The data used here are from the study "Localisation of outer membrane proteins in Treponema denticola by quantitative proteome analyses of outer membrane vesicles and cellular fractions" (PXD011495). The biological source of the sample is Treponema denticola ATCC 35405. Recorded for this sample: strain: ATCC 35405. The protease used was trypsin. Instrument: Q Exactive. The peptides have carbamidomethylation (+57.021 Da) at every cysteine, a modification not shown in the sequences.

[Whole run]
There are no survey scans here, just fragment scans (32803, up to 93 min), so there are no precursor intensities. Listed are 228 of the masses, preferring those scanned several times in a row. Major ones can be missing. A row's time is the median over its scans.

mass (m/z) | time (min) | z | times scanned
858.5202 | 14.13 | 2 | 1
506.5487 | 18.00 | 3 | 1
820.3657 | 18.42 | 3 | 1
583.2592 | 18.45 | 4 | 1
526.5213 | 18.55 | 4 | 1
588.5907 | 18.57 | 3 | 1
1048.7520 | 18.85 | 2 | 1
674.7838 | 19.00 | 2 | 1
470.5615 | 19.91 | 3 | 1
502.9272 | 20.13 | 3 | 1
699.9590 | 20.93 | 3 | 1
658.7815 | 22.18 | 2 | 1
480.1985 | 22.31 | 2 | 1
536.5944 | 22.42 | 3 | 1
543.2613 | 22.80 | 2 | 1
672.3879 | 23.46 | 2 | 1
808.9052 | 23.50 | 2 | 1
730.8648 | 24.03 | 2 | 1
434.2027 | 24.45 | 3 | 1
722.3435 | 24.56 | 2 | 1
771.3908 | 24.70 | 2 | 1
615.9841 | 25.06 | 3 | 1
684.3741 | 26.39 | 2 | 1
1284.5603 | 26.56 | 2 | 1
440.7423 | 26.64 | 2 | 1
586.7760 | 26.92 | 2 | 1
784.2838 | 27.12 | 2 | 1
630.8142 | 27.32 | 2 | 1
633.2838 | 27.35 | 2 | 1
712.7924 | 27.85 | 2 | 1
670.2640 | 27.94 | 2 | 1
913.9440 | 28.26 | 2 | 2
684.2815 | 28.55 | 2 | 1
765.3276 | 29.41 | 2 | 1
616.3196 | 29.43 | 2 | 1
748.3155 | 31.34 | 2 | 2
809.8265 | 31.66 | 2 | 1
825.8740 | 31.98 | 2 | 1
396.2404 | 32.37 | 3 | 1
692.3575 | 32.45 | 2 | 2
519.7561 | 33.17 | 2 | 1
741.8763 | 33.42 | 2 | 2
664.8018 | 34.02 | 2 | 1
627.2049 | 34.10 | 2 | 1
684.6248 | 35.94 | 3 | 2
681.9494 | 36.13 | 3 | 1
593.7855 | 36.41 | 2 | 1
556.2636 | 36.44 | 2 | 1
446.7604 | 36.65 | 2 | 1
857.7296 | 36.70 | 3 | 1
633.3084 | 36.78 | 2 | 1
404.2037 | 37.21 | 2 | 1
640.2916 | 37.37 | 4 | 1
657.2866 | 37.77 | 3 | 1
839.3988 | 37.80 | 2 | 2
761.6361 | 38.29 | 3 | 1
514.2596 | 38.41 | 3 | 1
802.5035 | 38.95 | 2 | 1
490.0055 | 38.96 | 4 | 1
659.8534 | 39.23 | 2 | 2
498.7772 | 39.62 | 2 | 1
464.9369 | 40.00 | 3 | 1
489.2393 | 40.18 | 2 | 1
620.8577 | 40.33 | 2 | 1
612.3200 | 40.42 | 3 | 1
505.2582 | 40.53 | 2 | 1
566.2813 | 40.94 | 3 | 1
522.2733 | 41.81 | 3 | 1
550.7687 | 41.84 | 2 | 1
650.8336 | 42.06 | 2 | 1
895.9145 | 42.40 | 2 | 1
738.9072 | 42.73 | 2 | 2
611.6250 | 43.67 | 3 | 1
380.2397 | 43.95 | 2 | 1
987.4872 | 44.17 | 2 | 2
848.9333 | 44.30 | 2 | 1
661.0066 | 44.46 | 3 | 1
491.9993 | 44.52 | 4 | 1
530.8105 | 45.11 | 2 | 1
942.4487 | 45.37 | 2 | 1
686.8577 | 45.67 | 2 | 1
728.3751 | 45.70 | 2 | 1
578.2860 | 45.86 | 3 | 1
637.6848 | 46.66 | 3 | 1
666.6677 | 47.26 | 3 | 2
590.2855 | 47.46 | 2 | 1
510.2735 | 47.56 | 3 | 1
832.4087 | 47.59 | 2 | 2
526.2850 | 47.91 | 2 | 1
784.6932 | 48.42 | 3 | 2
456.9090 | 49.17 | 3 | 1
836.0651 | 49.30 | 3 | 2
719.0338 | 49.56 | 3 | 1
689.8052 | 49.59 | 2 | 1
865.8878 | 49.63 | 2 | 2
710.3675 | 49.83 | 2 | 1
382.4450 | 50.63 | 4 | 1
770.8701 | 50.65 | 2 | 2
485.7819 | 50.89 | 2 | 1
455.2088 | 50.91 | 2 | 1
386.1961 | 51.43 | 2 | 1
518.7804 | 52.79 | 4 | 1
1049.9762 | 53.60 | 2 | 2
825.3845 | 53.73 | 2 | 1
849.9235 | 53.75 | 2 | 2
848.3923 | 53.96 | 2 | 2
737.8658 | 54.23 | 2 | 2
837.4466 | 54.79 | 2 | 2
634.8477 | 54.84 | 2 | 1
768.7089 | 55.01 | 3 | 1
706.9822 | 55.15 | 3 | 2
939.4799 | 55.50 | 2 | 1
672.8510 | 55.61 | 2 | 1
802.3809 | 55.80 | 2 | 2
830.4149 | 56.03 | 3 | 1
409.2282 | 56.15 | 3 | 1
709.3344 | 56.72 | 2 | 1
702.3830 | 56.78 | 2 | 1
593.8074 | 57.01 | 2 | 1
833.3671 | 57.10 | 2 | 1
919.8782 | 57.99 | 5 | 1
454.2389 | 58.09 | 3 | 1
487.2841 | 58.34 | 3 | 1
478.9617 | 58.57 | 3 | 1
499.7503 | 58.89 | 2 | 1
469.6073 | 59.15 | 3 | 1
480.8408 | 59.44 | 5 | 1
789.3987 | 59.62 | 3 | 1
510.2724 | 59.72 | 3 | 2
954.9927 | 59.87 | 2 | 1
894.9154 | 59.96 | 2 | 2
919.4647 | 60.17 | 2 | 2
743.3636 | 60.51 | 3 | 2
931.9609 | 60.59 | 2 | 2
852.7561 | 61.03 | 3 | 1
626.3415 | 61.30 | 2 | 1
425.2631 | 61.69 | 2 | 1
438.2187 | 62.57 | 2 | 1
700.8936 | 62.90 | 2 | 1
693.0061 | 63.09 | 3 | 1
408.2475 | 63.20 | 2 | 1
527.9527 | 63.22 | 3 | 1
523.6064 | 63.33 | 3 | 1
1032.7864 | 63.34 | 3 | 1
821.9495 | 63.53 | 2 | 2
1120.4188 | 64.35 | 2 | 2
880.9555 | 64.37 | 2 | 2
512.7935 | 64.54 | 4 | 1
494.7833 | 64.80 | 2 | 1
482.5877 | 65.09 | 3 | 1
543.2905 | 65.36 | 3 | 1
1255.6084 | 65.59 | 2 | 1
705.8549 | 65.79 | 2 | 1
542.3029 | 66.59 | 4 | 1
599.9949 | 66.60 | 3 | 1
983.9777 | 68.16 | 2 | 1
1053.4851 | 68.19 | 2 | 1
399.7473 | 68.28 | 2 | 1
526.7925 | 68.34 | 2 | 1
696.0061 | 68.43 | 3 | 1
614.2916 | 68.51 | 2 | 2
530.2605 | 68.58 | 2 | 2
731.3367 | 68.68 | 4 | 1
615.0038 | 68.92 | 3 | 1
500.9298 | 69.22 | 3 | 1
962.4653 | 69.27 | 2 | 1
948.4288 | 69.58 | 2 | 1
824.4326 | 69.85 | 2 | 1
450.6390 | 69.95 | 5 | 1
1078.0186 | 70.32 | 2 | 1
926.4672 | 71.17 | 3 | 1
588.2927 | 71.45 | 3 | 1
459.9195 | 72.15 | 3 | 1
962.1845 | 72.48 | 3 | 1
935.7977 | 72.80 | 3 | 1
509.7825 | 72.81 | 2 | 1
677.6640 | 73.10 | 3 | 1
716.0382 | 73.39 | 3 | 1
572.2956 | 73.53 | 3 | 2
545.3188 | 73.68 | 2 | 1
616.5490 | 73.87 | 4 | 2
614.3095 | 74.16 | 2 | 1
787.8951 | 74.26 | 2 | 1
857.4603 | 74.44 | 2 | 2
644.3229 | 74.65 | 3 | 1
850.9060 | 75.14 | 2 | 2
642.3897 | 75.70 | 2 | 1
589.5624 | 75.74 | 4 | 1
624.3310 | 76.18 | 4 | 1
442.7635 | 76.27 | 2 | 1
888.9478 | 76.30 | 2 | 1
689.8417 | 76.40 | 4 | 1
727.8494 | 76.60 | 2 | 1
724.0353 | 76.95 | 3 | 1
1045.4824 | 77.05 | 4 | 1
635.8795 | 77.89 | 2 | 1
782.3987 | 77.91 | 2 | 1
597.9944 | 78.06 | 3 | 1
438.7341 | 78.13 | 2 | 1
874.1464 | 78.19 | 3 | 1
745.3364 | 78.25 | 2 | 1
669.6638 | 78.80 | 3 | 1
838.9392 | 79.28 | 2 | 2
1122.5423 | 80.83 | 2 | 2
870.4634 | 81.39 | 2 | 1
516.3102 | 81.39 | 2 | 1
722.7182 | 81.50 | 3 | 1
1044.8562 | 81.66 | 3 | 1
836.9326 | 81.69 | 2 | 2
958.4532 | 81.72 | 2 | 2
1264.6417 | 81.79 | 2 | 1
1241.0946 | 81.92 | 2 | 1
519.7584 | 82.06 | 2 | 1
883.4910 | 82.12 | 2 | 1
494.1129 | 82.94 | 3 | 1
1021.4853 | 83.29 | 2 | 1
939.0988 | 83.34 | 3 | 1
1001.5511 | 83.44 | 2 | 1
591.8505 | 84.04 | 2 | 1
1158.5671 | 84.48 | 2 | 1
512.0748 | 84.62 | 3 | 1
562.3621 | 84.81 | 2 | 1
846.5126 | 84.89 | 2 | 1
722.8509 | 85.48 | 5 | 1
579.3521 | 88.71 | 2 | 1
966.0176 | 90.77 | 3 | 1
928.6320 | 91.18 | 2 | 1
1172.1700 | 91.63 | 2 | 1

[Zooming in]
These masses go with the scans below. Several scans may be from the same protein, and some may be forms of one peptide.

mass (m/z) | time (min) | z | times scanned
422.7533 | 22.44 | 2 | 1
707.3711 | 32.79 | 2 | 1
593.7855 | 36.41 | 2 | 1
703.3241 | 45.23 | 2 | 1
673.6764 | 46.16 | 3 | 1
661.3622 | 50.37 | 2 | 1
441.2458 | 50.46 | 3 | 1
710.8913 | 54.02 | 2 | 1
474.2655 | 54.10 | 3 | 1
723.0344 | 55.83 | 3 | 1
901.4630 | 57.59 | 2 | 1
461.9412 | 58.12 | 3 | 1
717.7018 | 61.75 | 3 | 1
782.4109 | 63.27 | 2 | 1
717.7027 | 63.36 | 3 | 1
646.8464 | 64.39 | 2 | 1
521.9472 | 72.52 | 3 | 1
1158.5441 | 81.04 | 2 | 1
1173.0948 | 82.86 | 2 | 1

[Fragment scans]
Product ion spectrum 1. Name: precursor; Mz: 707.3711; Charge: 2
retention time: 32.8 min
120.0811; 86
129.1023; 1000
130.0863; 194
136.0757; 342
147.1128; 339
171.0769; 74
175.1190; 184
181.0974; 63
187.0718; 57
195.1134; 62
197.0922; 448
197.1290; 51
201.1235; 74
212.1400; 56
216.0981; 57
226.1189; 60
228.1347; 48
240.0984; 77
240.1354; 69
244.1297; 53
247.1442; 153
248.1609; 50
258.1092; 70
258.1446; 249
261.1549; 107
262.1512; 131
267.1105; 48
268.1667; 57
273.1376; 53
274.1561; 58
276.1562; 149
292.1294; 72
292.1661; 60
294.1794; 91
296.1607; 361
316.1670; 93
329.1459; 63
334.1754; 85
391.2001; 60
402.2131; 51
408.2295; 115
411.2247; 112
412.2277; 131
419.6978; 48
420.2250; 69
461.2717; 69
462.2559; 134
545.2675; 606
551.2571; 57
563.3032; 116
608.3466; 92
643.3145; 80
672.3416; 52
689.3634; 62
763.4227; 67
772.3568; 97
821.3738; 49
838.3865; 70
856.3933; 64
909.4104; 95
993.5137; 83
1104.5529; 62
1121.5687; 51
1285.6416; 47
Peptide matches:
* KYQTESLTSVEK isolated at M+1 (99%)
Identified fragments: 129.1023 = y1-H2O, 136.0757 = immonium Y, 147.1128 = y1, 258.1446 = y2-H2O, 130.0863 = y1-NH3, 276.1562 = y2, 462.2559 = y4, 563.3032 = y5, 993.5137 = y9, 420.2250 = b3, 763.4227 = y7, 1104.5529 = y10-NH3, 292.1661 = b2, 274.1561 = b2-H2O, 1121.5687 = y10, 402.2131 = b3-H2O

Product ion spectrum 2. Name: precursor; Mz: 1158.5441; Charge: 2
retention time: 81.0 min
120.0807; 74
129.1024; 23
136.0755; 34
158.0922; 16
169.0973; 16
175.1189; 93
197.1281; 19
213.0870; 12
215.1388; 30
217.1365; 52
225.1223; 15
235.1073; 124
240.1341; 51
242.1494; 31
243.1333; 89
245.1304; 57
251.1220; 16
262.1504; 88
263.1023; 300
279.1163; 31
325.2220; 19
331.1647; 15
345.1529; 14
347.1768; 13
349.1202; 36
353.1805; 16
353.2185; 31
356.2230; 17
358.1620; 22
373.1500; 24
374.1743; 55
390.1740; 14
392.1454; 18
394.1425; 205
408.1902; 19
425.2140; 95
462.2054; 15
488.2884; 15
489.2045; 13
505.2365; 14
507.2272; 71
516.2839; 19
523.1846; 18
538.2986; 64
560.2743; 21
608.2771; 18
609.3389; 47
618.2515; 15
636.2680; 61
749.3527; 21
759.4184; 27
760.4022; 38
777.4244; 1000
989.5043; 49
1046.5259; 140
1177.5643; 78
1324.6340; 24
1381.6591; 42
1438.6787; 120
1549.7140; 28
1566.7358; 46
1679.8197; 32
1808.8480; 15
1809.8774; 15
Peptide matches: no reliable match

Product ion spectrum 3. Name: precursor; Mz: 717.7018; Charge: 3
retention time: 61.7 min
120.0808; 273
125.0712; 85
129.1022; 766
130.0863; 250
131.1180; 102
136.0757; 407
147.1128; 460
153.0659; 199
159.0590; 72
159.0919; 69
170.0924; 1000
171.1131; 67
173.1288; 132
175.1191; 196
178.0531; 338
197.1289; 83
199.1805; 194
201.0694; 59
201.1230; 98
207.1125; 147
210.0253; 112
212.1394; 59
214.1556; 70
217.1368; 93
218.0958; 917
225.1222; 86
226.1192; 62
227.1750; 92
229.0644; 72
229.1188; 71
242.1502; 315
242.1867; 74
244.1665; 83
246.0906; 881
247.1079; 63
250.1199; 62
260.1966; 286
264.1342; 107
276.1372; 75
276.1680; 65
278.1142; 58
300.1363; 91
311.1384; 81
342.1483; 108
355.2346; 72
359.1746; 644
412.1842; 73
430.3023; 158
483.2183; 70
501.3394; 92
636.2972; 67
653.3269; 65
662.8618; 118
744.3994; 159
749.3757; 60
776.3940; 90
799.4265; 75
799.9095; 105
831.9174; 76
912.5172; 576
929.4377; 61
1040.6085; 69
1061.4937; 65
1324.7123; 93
Peptide matches:
* NMIIQYGGSM[+15.9949]KPENAAGLLK (90%)
Identified fragments: 218.0958 = a2, 246.0906 = b2, 129.1022 = y1-H2O, 359.1746 = b3, 912.5172 = y9, 147.1128 = y1, 136.0757 = immonium Y, 242.1502 = internal-IQ, 260.1966 = y2, 130.0863 = y1-NH3, 199.1805 = internal-II-CO, 744.3994 = y15-CH4SO++, 430.3023 = y4, 342.1483 = b3-NH3, 227.1750 = internal-II, 501.3394 = y5, 776.3940 = y15++, 831.9174 = y16-NH3++, 276.1372 = internal-M[+15.9949]K, 242.1867 = y2-H2O, 412.1842 = internal-PENA, 229.0644 = b2-NH3, 355.2346 = internal-IIQ, 214.1556 = internal-IQ-CO, 483.2183 = internal-PENAA, 1040.6085 = y10, 171.1131 = internal-GL, 278.1142 = internal-YGG

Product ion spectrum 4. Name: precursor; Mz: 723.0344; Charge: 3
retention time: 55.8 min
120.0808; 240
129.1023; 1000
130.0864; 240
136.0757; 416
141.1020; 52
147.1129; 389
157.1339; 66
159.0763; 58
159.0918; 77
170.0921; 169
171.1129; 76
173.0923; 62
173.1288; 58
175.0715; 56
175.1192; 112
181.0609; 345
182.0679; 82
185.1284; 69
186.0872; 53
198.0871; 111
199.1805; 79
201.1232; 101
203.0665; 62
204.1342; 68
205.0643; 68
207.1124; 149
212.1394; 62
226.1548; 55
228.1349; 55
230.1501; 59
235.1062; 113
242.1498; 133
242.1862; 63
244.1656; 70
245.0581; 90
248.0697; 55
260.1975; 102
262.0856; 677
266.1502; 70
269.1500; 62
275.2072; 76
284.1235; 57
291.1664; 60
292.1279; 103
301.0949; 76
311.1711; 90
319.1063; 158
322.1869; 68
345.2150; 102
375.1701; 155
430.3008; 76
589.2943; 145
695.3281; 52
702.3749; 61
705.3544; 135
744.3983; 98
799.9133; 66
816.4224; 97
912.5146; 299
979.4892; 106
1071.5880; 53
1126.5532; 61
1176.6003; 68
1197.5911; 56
Against scan 3, this peptide measures about 16.00 Da heavier. The peaks in common include scan 3's y1, y2, y4 and y9. Moved by the same mass: scan 3's b2 to 262.0856, b3 to 375.1701.
Peptide matches:
* NM[+15.9949]IIQYGGSM[+15.9949]KPENAAGLLK (90%)
Identified fragments: 129.1023 = y1-H2O, 262.0856 = b2, 136.0757 = immonium Y, 147.1129 = y1, 912.5146 = y9, 130.0864 = y1-NH3, 375.1701 = b3, 242.1498 = internal-AGL, 198.0871 = b2-CH4SO, 260.1975 = y2, 245.0581 = b2-NH3, 311.1711 = b3-CH4SO, 430.3008 = y4, 242.1862 = y2-H2O

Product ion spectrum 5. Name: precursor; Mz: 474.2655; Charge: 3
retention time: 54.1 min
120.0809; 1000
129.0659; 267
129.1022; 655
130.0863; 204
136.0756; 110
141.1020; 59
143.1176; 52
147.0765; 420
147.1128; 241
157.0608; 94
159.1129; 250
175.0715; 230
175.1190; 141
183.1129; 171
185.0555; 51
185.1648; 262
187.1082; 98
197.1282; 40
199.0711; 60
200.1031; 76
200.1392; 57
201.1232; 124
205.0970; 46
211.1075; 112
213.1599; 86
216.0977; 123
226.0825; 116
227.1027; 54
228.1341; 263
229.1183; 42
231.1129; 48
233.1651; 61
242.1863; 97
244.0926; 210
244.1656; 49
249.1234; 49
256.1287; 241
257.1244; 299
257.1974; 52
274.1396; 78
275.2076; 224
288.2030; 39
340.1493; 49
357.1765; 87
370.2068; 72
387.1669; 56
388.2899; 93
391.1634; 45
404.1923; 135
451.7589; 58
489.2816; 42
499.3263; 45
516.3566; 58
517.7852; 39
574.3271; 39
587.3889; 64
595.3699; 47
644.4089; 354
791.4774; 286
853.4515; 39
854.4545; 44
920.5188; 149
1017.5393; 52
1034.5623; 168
Peptide matches:
* SSVLNEFGAQIKK (99%)
Identified fragments: 120.0809 = immonium F, 129.1022 = y1-H2O, 147.0765 = a2, 644.4089 = y6, 257.1244 = internal-GAQ, 791.4774 = y7, 129.0659 = internal-GA, 228.1341 = internal-LN, 185.1648 = internal-VL-CO, 159.1129 = internal-SV-CO, 147.1128 = y1, 256.1287 = b3-H2O, 175.0715 = b2, 275.2076 = y2, 244.0926 = internal-NE, 130.0863 = y1-NH3, 1034.5623 = y9, 920.5188 = y8, 404.1923 = internal-FGAQ, 216.0977 = internal-NE-CO, 226.0825 = internal-NE-H2O, 187.1082 = internal-SV, 242.1863 = internal-IK, 157.0608 = b2-H2O, 388.2899 = y3, 357.1765 = internal-LNE, 213.1599 = internal-VL, 274.1396 = b3, 200.1031 = internal-AQ, 370.2068 = internal-GAQI, 587.3889 = y5, 451.7589 = y8-H2O++, 200.1392 = internal-LN-CO, 257.1974 = y2-H2O, 1017.5393 = y9-NH3, 205.0970 = internal-FG, 499.3263 = y4-NH3, 391.1634 = internal-NEF, 517.7852 = y9++, 574.3271 = y10++

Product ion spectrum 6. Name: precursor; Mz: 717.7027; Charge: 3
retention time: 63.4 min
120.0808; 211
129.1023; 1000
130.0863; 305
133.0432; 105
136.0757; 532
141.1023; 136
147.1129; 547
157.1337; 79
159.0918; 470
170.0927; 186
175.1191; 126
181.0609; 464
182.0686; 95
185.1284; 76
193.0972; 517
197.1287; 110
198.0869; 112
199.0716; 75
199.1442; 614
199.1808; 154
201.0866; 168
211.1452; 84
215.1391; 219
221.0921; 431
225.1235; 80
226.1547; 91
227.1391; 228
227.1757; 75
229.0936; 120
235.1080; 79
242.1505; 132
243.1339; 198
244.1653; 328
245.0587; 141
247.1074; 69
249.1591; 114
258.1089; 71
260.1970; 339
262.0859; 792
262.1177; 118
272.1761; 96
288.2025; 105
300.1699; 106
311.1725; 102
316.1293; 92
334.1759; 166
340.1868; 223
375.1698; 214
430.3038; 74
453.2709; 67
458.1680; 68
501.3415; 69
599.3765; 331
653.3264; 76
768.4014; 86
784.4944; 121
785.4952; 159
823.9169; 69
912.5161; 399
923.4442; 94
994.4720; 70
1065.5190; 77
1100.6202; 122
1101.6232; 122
Same precursor as scan 3, but 2 min later. A modification may sit on another residue here, which would move the fragments between the two sites. The peaks in common include scan 3's y1, y2, y4, y5 and y9.
Peptide matches:
* NM[+15.9949]IIQYGGSMKPENAAGLLK (90%)
Identified fragments: 129.1023 = y1-H2O, 262.0859 = b2, 147.1129 = y1, 136.0757 = immonium Y, 912.5161 = y9, 260.1970 = y2, 130.0863 = y1-NH3, 375.1698 = b3, 245.0587 = b2-NH3, 242.1505 = internal-AGL, 198.0869 = b2-CH4SO, 311.1725 = b3-CH4SO, 768.4014 = y15++, 430.3038 = y4, 501.3415 = y5, 823.9169 = y16-NH3++

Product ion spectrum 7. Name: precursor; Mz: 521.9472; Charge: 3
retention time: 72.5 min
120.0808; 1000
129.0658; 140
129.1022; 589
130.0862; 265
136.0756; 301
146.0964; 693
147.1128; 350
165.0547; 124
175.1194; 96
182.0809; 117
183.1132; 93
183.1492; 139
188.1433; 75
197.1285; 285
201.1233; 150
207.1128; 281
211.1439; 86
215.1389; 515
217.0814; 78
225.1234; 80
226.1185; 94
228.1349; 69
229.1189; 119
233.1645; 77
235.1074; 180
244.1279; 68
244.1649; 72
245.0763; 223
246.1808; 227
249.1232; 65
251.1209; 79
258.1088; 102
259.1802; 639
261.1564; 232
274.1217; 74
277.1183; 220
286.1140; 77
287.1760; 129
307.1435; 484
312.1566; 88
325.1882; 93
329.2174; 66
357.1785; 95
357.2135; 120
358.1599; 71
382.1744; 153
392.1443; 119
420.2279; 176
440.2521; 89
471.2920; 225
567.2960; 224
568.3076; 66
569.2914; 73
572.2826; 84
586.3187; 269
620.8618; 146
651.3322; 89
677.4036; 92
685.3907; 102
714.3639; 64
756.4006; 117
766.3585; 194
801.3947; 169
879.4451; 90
Peptide matches:
* KTVQEVLDEFEVK (99%)
Identified fragments: 120.0808 = immonium F, 129.1022 = y1-H2O, 147.1128 = y1, 586.3187 = b5, 130.0862 = y1-NH3, 246.1808 = y2, 766.3585 = y6, 357.2135 = y3-H2O, 392.1443 = internal-DEF, 685.3907 = b6, 357.1785 = internal-VQE, 879.4451 = y7, 440.2521 = b4-NH3, 651.3322 = y5, 569.2914 = b5-NH3, 358.1599 = internal-LDE, 568.3076 = b5-H2O, 329.2174 = b3

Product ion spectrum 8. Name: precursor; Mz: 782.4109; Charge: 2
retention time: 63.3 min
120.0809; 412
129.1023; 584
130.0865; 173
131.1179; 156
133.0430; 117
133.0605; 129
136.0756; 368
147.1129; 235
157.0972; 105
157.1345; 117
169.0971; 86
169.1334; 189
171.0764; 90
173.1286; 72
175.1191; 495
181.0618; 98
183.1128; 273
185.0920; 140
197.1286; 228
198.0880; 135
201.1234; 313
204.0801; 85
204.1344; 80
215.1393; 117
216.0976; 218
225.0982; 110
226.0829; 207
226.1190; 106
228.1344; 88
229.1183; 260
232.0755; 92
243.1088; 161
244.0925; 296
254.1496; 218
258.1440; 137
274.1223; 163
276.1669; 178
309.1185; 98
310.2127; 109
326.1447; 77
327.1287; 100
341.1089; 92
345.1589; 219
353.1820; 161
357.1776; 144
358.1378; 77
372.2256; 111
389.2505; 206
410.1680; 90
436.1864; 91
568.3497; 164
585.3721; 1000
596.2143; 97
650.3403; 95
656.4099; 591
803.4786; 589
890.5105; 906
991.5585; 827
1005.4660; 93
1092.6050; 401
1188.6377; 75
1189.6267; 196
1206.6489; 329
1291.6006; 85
Peptide matches:
* LDQNTTSFAPVLTR isolated at M+1 (99%)
Identified fragments: 585.3721 = y5, 890.5105 = y8, 991.5585 = y9, 656.4099 = y6, 803.4786 = y7, 175.1191 = y1, 120.0809 = immonium F, 1092.6050 = y10, 1206.6489 = y11, 201.1234 = a2, 244.0925 = internal-DQ, 229.1183 = b2, 197.1286 = internal-PV, 216.0976 = internal-NT, 389.2505 = y3, 1189.6267 = y11-NH3, 169.1334 = internal-PV-CO, 276.1669 = y2, 568.3497 = y5-NH3, 243.1088 = internal-QN, 357.1776 = b3, 198.0880 = internal-NT-H2O, 215.1393 = internal-LT, 372.2256 = y3-NH3, 310.2127 = internal-PVL, 169.0971 = internal-AP, 358.1378 = internal-DQN, 1188.6377 = y11-H2O

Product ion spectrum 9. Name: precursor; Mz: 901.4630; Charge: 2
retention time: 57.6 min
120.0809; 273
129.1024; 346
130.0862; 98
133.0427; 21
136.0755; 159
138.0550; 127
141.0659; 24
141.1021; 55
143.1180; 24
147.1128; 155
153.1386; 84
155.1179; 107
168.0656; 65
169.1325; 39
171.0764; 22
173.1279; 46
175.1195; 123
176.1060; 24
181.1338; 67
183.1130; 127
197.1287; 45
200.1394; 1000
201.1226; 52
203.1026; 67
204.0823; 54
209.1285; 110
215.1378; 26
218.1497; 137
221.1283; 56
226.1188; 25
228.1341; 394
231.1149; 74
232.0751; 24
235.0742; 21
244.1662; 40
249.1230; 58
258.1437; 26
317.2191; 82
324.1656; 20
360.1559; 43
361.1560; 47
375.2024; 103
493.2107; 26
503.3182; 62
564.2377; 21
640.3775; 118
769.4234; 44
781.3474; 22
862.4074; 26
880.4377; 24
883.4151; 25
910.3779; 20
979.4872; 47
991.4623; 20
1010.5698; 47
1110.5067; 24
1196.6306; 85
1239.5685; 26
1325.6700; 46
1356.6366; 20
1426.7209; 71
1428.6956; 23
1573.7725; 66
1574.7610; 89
Peptide matches:
* NIFTEGELQEHSVVAK isolated at M+1 (99%)
Identified fragments: 200.1394 = a2, 228.1341 = b2, 129.1024 = y1-H2O, 120.0809 = immonium F, 147.1128 = y1, 218.1497 = y2, 640.3775 = y6, 375.2024 = b3, 130.0862 = y1-NH3, 1196.6306 = y11, 317.2191 = y3, 231.1149 = internal-FT-H2O, 1426.7209 = y13, 1573.7725 = y14, 503.3182 = y5, 249.1230 = internal-FT, 221.1283 = internal-FT-CO, 201.1226 = y2-NH3, 1010.5698 = y9, 1325.6700 = y12, 769.4234 = y7, 324.1656 = internal-HSV

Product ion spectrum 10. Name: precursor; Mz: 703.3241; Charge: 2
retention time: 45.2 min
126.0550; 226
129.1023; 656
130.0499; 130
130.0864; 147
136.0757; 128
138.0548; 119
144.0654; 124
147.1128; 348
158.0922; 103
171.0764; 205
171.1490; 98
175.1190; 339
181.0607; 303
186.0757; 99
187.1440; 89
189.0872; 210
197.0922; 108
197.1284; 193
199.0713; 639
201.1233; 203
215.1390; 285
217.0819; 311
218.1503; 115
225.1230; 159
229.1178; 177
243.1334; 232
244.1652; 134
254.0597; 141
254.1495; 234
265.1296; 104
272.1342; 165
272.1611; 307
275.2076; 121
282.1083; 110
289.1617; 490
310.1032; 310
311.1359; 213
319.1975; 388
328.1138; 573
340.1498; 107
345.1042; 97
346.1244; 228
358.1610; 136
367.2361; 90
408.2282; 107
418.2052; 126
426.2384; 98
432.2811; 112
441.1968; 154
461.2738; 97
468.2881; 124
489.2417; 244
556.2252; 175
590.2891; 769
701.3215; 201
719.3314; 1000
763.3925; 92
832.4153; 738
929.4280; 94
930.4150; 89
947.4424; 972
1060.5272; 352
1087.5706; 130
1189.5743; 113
Peptide matches:
* ESELDIETAENR (99%)
Identified fragments: 719.3314 = y6, 947.4424 = y8, 590.2891 = y5, 832.4153 = y7, 199.0713 = b2-H2O, 328.1138 = b3-H2O, 289.1617 = y2, 1060.5272 = y9, 175.1190 = y1, 217.0819 = b2, 215.1390 = internal-EL-CO, 489.2417 = y4, 243.1334 = internal-EL, 346.1244 = b3, 189.0872 = a2, 201.1233 = internal-LD-CO, 701.3215 = y6-H2O, 229.1178 = internal-LD, 556.2252 = b5-H2O, 272.1342 = y2-NH3, 225.1230 = internal-EL-H2O, 441.1968 = b4-H2O, 358.1610 = internal-ELD, 418.2052 = y3, 1189.5743 = y10, 340.1498 = internal-ELD-H2O, 158.0922 = y1-NH3, 929.4280 = y8-H2O, 930.4150 = y8-NH3

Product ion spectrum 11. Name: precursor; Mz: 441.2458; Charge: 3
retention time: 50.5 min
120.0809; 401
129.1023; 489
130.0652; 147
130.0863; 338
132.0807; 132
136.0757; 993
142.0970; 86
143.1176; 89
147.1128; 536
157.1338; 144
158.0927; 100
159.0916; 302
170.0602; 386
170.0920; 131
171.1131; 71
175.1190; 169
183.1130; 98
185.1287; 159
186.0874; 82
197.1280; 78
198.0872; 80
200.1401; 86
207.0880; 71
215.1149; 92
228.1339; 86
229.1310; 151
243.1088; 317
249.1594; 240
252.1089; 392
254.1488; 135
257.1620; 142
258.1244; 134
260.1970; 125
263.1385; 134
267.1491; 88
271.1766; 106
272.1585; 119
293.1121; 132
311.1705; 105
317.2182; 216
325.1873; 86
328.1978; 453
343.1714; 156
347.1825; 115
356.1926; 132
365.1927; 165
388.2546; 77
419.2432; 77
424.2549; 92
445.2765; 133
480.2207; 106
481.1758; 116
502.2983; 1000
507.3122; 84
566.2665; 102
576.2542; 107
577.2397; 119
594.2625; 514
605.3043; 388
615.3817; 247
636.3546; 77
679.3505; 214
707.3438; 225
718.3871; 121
Peptide matches:
* HNIDGGLIGGAGLK (99%)
Identified fragments: 502.2983 = y6, 147.1128 = y1, 594.2625 = b6, 129.1023 = y1-H2O, 252.1089 = b2, 130.0863 = y1-NH3, 243.1088 = internal-GGAG, 615.3817 = y7, 707.3438 = b7, 317.2182 = y3, 679.3505 = a7, 365.1927 = b3, 445.2765 = y5, 260.1970 = y2, 577.2397 = b6-NH3, 347.1825 = b3-H2O, 576.2542 = b6-H2O, 480.2207 = b4, 566.2665 = a6, 228.1339 = internal-GGL, 186.0874 = internal-GGA, 388.2546 = y4

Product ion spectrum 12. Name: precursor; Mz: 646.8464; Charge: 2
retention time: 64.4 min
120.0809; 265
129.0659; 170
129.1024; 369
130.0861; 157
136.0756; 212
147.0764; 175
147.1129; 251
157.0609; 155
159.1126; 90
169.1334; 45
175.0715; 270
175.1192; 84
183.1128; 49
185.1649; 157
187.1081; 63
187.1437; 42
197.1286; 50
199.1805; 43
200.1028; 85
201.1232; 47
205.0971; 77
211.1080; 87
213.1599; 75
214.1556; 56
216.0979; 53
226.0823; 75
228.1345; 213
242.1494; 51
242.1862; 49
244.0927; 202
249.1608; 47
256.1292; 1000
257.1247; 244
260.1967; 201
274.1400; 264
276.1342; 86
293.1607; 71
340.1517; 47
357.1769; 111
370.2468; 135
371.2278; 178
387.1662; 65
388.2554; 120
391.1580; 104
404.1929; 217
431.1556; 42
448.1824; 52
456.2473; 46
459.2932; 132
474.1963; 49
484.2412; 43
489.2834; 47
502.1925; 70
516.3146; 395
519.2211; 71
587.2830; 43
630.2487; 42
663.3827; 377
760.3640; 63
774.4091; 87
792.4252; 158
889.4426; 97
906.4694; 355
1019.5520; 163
Relative to scan 5, the neutral mass is about 128.10 Da lighter. Shared peaks include scan 5's b2, b3 and y1. Shifted by that mass: scan 5's y3 to 260.1967 (y2 here), y5 to 459.2932 (y4 here), y6 to 516.3146 (y5 here), y7 to 663.3827 (y6 here), y8 to 792.4252 (y7 here).
Peptide matches:
* SSVLNEFGAQIK (99%)
Identified fragments: 256.1292 = b3-H2O, 516.3146 = y5, 663.3827 = y6, 129.1024 = y1-H2O, 906.4694 = y8, 175.0715 = b2, 120.0809 = immonium F, 274.1400 = b3, 147.1129 = y1, 257.1247 = internal-GAQ, 404.1929 = internal-FGAQ, 228.1345 = internal-LN, 244.0927 = internal-NE, 260.1967 = y2, 371.2278 = y3-NH3, 147.0764 = a2, 129.0659 = internal-GA, 1019.5520 = y9, 792.4252 = y7, 130.0861 = y1-NH3, 185.1649 = internal-VL-CO, 157.0609 = b2-H2O, 370.2468 = y3-H2O, 459.2932 = y4, 388.2554 = y3, 357.1769 = internal-LNE, 889.4426 = y8-NH3, 159.1126 = internal-SV-CO, 774.4091 = y7-H2O, 276.1342 = internal-FGA, 200.1028 = internal-AQ, 205.0971 = internal-FG, 213.1599 = internal-VL, 226.0823 = internal-NE-H2O, 187.1081 = internal-SV, 214.1556 = internal-QI-CO, 216.0979 = internal-NE-CO, 448.1824 = internal-NEFG, 242.1494 = internal-QI, 242.1862 = y2-H2O, 456.2473 = internal-VLNE, 484.2412 = b5-NH3

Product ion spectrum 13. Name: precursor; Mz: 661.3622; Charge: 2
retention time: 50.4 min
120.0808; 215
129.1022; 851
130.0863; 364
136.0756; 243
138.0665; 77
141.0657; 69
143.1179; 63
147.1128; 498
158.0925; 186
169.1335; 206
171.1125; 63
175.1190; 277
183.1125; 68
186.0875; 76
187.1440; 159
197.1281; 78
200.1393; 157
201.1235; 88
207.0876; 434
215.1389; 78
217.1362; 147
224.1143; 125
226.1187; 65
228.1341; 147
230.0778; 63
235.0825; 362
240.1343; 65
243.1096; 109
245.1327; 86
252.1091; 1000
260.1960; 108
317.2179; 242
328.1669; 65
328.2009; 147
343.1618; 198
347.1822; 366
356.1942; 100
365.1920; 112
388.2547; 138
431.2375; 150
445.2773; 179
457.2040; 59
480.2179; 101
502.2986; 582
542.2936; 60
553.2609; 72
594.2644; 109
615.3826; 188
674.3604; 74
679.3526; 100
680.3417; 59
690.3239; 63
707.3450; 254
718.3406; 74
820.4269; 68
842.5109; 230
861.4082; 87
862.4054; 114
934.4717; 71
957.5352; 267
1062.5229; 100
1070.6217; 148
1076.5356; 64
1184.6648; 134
Same neutral mass as scan 11, in a different charge state and at about the same time. The peaks in common include scan 11's b7, y1, y2, y3, y4, y5, y6 and y7.
Peptide matches:
* HNIDGGLIGGAGLK (99%)
Identified fragments: 252.1091 = b2, 129.1022 = y1-H2O, 502.2986 = y6, 147.1128 = y1, 347.1822 = b3-H2O, 130.0863 = y1-NH3, 235.0825 = b2-NH3, 957.5352 = y11, 707.3450 = b7, 317.2179 = y3, 842.5109 = y10, 343.1618 = internal-NID, 615.3826 = y7, 445.2773 = y5, 200.1393 = internal-NI-CO, 1070.6217 = y12, 228.1341 = internal-NI, 388.2547 = y4, 1184.6648 = y13, 224.1143 = a2, 365.1920 = b3, 243.1096 = internal-GGAG, 594.2644 = b6, 260.1960 = y2, 480.2179 = b4, 679.3526 = a7, 1062.5229 = b12, 186.0875 = internal-GGA, 934.4717 = b10, 820.4269 = b8, 230.0778 = internal-DGG, 171.1125 = internal-GL, 690.3239 = b7-NH3, 143.1179 = internal-GL-CO

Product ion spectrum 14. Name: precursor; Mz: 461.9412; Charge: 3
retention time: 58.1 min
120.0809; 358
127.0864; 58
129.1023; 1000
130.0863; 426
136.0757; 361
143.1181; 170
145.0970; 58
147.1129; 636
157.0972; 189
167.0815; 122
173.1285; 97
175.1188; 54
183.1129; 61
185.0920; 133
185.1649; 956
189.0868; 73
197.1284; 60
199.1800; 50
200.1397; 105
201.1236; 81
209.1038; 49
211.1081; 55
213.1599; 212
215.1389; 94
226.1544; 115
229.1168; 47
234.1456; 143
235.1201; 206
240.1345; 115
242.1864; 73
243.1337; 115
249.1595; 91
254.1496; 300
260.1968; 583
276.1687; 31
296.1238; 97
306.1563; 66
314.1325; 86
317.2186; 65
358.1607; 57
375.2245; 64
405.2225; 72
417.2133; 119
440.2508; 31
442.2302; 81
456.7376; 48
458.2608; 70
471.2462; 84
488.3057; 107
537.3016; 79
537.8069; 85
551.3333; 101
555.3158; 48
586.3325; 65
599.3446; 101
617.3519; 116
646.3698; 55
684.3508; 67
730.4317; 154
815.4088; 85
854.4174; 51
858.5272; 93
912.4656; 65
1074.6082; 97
Peptide matches:
* IVPSEKLELDLK (99%)
Identified fragments: 129.1023 = y1-H2O, 185.1649 = a2, 147.1129 = y1, 260.1968 = y2, 130.0863 = y1-NH3, 213.1599 = b2, 730.4317 = y6, 617.3519 = y5, 488.3057 = y4, 599.3446 = y5-H2O, 296.1238 = internal-PSE-H2O, 1074.6082 = y9, 858.5272 = y7, 314.1325 = internal-PSE, 537.8069 = y9++, 471.2462 = internal-LELD, 442.2302 = internal-PSEK, 242.1864 = y2-H2O, 458.2608 = internal-SEKL, 586.3325 = y10++, 375.2245 = y3, 358.1607 = internal-ELD, 555.3158 = internal-PSEKL

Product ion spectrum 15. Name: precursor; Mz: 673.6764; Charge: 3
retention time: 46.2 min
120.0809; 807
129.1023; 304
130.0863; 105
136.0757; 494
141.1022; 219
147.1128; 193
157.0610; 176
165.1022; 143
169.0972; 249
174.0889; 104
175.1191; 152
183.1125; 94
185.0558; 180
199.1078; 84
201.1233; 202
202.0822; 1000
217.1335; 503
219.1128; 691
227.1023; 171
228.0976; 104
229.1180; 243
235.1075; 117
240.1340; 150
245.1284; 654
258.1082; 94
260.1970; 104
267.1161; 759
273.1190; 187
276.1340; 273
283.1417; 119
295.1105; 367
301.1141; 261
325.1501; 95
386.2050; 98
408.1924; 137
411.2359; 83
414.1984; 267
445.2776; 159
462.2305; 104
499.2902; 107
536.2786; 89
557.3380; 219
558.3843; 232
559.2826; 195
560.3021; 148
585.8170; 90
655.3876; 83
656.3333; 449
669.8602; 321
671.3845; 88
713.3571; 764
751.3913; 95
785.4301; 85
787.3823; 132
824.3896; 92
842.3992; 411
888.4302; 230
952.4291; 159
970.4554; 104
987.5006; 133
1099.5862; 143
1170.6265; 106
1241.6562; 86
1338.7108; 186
Peptide matches:
* SNAPFYPAAGGSLNNPANKK isolated at M+1 (99%)
Identified fragments: 202.0822 = b2, 120.0809 = immonium F, 136.0757 = immonium Y, 669.8602 = y14++, 129.1023 = y1-H2O, 557.3380 = y5, 147.1128 = y1, 273.1190 = b3, 1338.7108 = y14, 185.0558 = b2-NH3, 240.1340 = internal-PAA, 1099.5862 = y11, 408.1924 = internal-PFY, 283.1417 = internal-NAP, 1170.6265 = y12, 130.0863 = y1-NH3, 174.0889 = a2, 751.3913 = y15++, 585.8170 = y12++, 671.3845 = y6, 1241.6562 = y13, 785.4301 = y7, 411.2359 = internal-PANK

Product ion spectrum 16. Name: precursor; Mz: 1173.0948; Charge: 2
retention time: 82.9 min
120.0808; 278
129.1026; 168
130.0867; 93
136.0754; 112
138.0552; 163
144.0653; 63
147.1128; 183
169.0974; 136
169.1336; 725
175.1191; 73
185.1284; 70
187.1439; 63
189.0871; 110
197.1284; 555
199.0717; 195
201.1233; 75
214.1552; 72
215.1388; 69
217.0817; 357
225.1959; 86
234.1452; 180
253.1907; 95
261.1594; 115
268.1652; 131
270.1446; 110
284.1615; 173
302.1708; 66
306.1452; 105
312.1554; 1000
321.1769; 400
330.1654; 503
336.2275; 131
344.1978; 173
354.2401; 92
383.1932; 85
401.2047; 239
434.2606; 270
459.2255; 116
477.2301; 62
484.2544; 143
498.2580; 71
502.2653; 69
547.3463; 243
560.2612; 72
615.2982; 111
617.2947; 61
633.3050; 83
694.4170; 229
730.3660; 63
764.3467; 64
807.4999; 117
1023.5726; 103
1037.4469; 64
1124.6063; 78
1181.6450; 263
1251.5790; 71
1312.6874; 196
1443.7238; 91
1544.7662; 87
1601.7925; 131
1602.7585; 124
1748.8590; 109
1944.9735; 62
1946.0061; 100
Peptide matches:
* DTIAPVFGTMMGTSELFLLSSK (99%)
Identified fragments: 312.1554 = b3-H2O, 169.1336 = internal-PV-CO, 197.1284 = internal-PV, 330.1654 = b3, 321.1769 = y3, 217.0817 = b2, 120.0808 = immonium F, 434.2606 = y4, 1181.6450 = y11, 547.3463 = y5, 401.2047 = b4, 694.4170 = y6, 1312.6874 = y12, 199.0717 = b2-H2O, 147.1128 = y1, 234.1452 = y2, 344.1978 = internal-PVF, 129.1026 = y1-H2O, 169.0974 = internal-AP, 268.1652 = internal-APV, 1601.7925 = y15, 807.4999 = y7, 261.1594 = internal-LF, 189.0871 = a2, 1748.8590 = y16, 306.1452 = internal-FGT, 1023.5726 = y9, 130.0867 = y1-NH3, 1443.7238 = y13, 1544.7662 = y14, 383.1932 = b4-H2O, 633.3050 = internal-PVFGTM, 1124.6063 = y10, 201.1233 = internal-LS, 498.2580 = b5, 185.1284 = internal-IA, 502.2653 = internal-PVFGT, 215.1388 = internal-TI, 302.1708 = a3, 187.1439 = internal-TI-CO, 1944.9735 = y18

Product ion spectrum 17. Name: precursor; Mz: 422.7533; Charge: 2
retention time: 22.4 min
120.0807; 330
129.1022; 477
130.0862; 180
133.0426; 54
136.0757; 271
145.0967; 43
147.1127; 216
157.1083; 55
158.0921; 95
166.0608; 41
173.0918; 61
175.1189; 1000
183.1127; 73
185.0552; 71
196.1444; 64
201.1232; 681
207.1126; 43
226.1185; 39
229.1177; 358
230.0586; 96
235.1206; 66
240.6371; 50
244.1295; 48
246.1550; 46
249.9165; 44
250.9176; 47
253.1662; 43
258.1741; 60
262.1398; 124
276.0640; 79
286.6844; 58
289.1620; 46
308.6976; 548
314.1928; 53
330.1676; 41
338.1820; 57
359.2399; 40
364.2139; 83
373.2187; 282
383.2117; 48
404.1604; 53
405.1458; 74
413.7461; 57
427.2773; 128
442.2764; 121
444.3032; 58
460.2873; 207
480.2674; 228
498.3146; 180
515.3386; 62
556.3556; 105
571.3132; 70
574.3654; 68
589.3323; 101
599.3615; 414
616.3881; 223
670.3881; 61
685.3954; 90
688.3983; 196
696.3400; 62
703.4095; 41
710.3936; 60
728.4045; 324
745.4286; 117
Peptide matches:
* VETALRR (98%)
Identified fragments: 175.1189 = y1, 201.1232 = a2, 308.6976 = y5++, 599.3615 = y5-NH3, 229.1177 = b2, 728.4045 = y6-NH3, 373.2187 = y6++, 616.3881 = y5, 498.3146 = y4-NH3, 427.2773 = y3-NH3, 442.2764 = internal-TALR, 745.4286 = y6, 158.0921 = y1-NH3, 364.2139 = y6-H2O++, 515.3386 = y4, 670.3881 = b6, 173.0918 = internal-TA, 258.1741 = y4++, 444.3032 = y3, 413.7461 = p-H2O++, 157.1083 = y1-H2O, 314.1928 = y2-NH3, 145.0967 = internal-TA-CO, 330.1676 = b3

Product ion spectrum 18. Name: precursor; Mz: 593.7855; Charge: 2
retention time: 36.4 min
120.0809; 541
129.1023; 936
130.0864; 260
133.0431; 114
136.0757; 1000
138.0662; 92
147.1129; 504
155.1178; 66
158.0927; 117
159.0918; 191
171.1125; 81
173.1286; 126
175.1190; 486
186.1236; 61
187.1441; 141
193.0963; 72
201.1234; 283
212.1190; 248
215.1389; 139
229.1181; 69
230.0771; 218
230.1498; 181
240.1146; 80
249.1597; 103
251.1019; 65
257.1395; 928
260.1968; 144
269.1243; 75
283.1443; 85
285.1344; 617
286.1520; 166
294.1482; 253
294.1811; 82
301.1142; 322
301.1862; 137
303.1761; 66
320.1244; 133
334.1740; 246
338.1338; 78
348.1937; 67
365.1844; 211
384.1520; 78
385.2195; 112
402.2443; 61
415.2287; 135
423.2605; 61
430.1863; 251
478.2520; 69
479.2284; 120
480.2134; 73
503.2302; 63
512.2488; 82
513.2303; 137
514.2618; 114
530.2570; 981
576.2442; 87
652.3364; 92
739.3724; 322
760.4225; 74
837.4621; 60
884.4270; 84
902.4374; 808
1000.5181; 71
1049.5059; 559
Peptide matches:
* HFYSSYVQR (99%)
Identified fragments: 136.0757 = immonium Y, 257.1395 = a2, 902.4374 = y7, 285.1344 = b2, 1049.5059 = y8, 120.0809 = immonium F, 175.1190 = y1, 739.3724 = y6, 430.1863 = b3-H2O, 286.1520 = y2-NH3, 320.1244 = internal-YSS-H2O, 158.0927 = y1-NH3, 385.2195 = y3-NH3, 652.3364 = y5, 884.4270 = y7-H2O, 338.1338 = internal-YSS, 303.1761 = y2, 251.1019 = internal-YS, 402.2443 = y3

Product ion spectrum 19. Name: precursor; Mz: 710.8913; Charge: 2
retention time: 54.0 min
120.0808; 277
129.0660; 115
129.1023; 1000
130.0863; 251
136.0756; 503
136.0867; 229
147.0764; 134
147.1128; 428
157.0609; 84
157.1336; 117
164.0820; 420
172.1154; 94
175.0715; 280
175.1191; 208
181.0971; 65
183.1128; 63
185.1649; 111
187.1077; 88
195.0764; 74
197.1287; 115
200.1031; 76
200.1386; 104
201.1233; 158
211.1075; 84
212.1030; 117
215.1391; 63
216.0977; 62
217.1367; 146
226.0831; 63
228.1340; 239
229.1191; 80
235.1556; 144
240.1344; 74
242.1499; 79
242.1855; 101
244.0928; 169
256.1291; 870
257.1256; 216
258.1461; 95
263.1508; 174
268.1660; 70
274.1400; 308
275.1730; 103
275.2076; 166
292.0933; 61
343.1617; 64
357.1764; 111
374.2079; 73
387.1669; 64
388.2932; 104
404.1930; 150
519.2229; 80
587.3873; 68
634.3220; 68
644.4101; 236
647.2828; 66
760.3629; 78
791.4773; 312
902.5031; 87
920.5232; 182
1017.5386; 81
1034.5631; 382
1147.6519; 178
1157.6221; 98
The same neutral mass as scan 5, in a different charge state and at about the same time. Shared peaks include scan 5's y1, y2, y3, y5, y6, y7, y8 and y9.
Peptide matches:
* SSVLNEFGAQIKK (99%)
Identified fragments: 129.1023 = y1-H2O, 256.1291 = b3-H2O, 147.1128 = y1, 1034.5631 = y9, 791.4773 = y7, 274.1400 = b3, 175.0715 = b2, 120.0808 = immonium F, 130.0863 = y1-NH3, 228.1340 = internal-LN, 644.4101 = y6, 257.1256 = internal-GAQ, 920.5232 = y8, 1147.6519 = y10, 244.0928 = internal-NE, 275.2076 = y2, 404.1930 = internal-FGAQ, 147.0764 = a2, 129.0660 = internal-GA, 357.1764 = internal-LNE, 388.2932 = y3, 200.1386 = internal-LN-CO, 242.1855 = internal-IK, 187.1077 = internal-SV, 902.5031 = y8-H2O, 157.0609 = b2-H2O, 1017.5386 = y9-NH3, 242.1499 = internal-QI, 200.1031 = internal-AQ, 587.3873 = y5, 226.0831 = internal-NE-H2O, 216.0977 = internal-NE-CO

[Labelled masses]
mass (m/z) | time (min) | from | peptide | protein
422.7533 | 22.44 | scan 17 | VETALRR | citD
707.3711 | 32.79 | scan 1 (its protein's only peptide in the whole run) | KYQTESLTSVEK isolated at M+1 | Cell filamentation protein Fic (Q73QS6) (rests on one peptide)
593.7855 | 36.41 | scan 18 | HFYSSYVQR | Conserved domain protein (Q73LY7)
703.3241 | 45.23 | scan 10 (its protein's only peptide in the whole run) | ESELDIETAENR | Immunity protein 26 (Q73PJ0) (rests on one peptide)
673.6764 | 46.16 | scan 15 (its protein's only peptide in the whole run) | SNAPFYPAAGGSLNNPANKK isolated at M+1 | Immunity protein 26 (Q73PJ0) (rests on one peptide)
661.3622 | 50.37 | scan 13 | HNIDGGLIGGAGLK | tpiA
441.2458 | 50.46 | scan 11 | HNIDGGLIGGAGLK | tpiA
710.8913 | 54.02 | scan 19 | SSVLNEFGAQIKK | citD
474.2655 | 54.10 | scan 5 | SSVLNEFGAQIKK | citD
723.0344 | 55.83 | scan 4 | NM[+15.9949]IIQYGGSM[+15.9949]KPENAAGLLK | tpiA
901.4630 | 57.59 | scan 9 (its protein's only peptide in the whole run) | NIFTEGELQEHSVVAK isolated at M+1 | Cell filamentation protein Fic (Q73QS6) (rests on one peptide)
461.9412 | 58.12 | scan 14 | IVPSEKLELDLK | citD
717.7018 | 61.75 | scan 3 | NMIIQYGGSM[+15.9949]KPENAAGLLK | tpiA
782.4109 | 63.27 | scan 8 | LDQNTTSFAPVLTR isolated at M+1 | Conserved domain protein (Q73LY7)
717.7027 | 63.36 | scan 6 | NM[+15.9949]IIQYGGSMKPENAAGLLK | tpiA
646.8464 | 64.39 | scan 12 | SSVLNEFGAQIK | citD
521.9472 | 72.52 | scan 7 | KTVQEVLDEFEVK | citD
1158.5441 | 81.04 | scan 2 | unlabelled | -
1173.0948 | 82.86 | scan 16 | DTIAPVFGTMMGTSELFLLSSK | Conserved domain protein (Q73LY7)

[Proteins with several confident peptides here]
- Scans 1 and 9: 2 peptides of Cell filamentation protein Fic (TDE_0367, Q73QS6). These scans cover residues 53-68 and 302-313 of its 339 residues.
- Scans 3, 4, 6, 11 and 13: 2 peptides of Triosephosphate isomerase (tpiA, Q73NB9). These scans cover residues 204-223 and 225-238 of its 250 residues.
- Scans 5, 7, 12, 14, 17 and 19: 5 peptides of Citrate lyase acyl carrier protein (citD, Q73M76). These scans cover residues 21-57 and 77-83 of its 87 residues.
- Scans 8, 16 and 18: 3 peptides of Conserved domain protein (TDE_1725, Q73LY7). These scans cover residues 132-145, 151-172 and 243-251 of its 294 residues.
- Scans 10 and 15: 2 peptides of Immunity protein 26 (TDE_0809, Q73PJ0). These scans cover residues 59-70 and 335-354 of its 381 residues.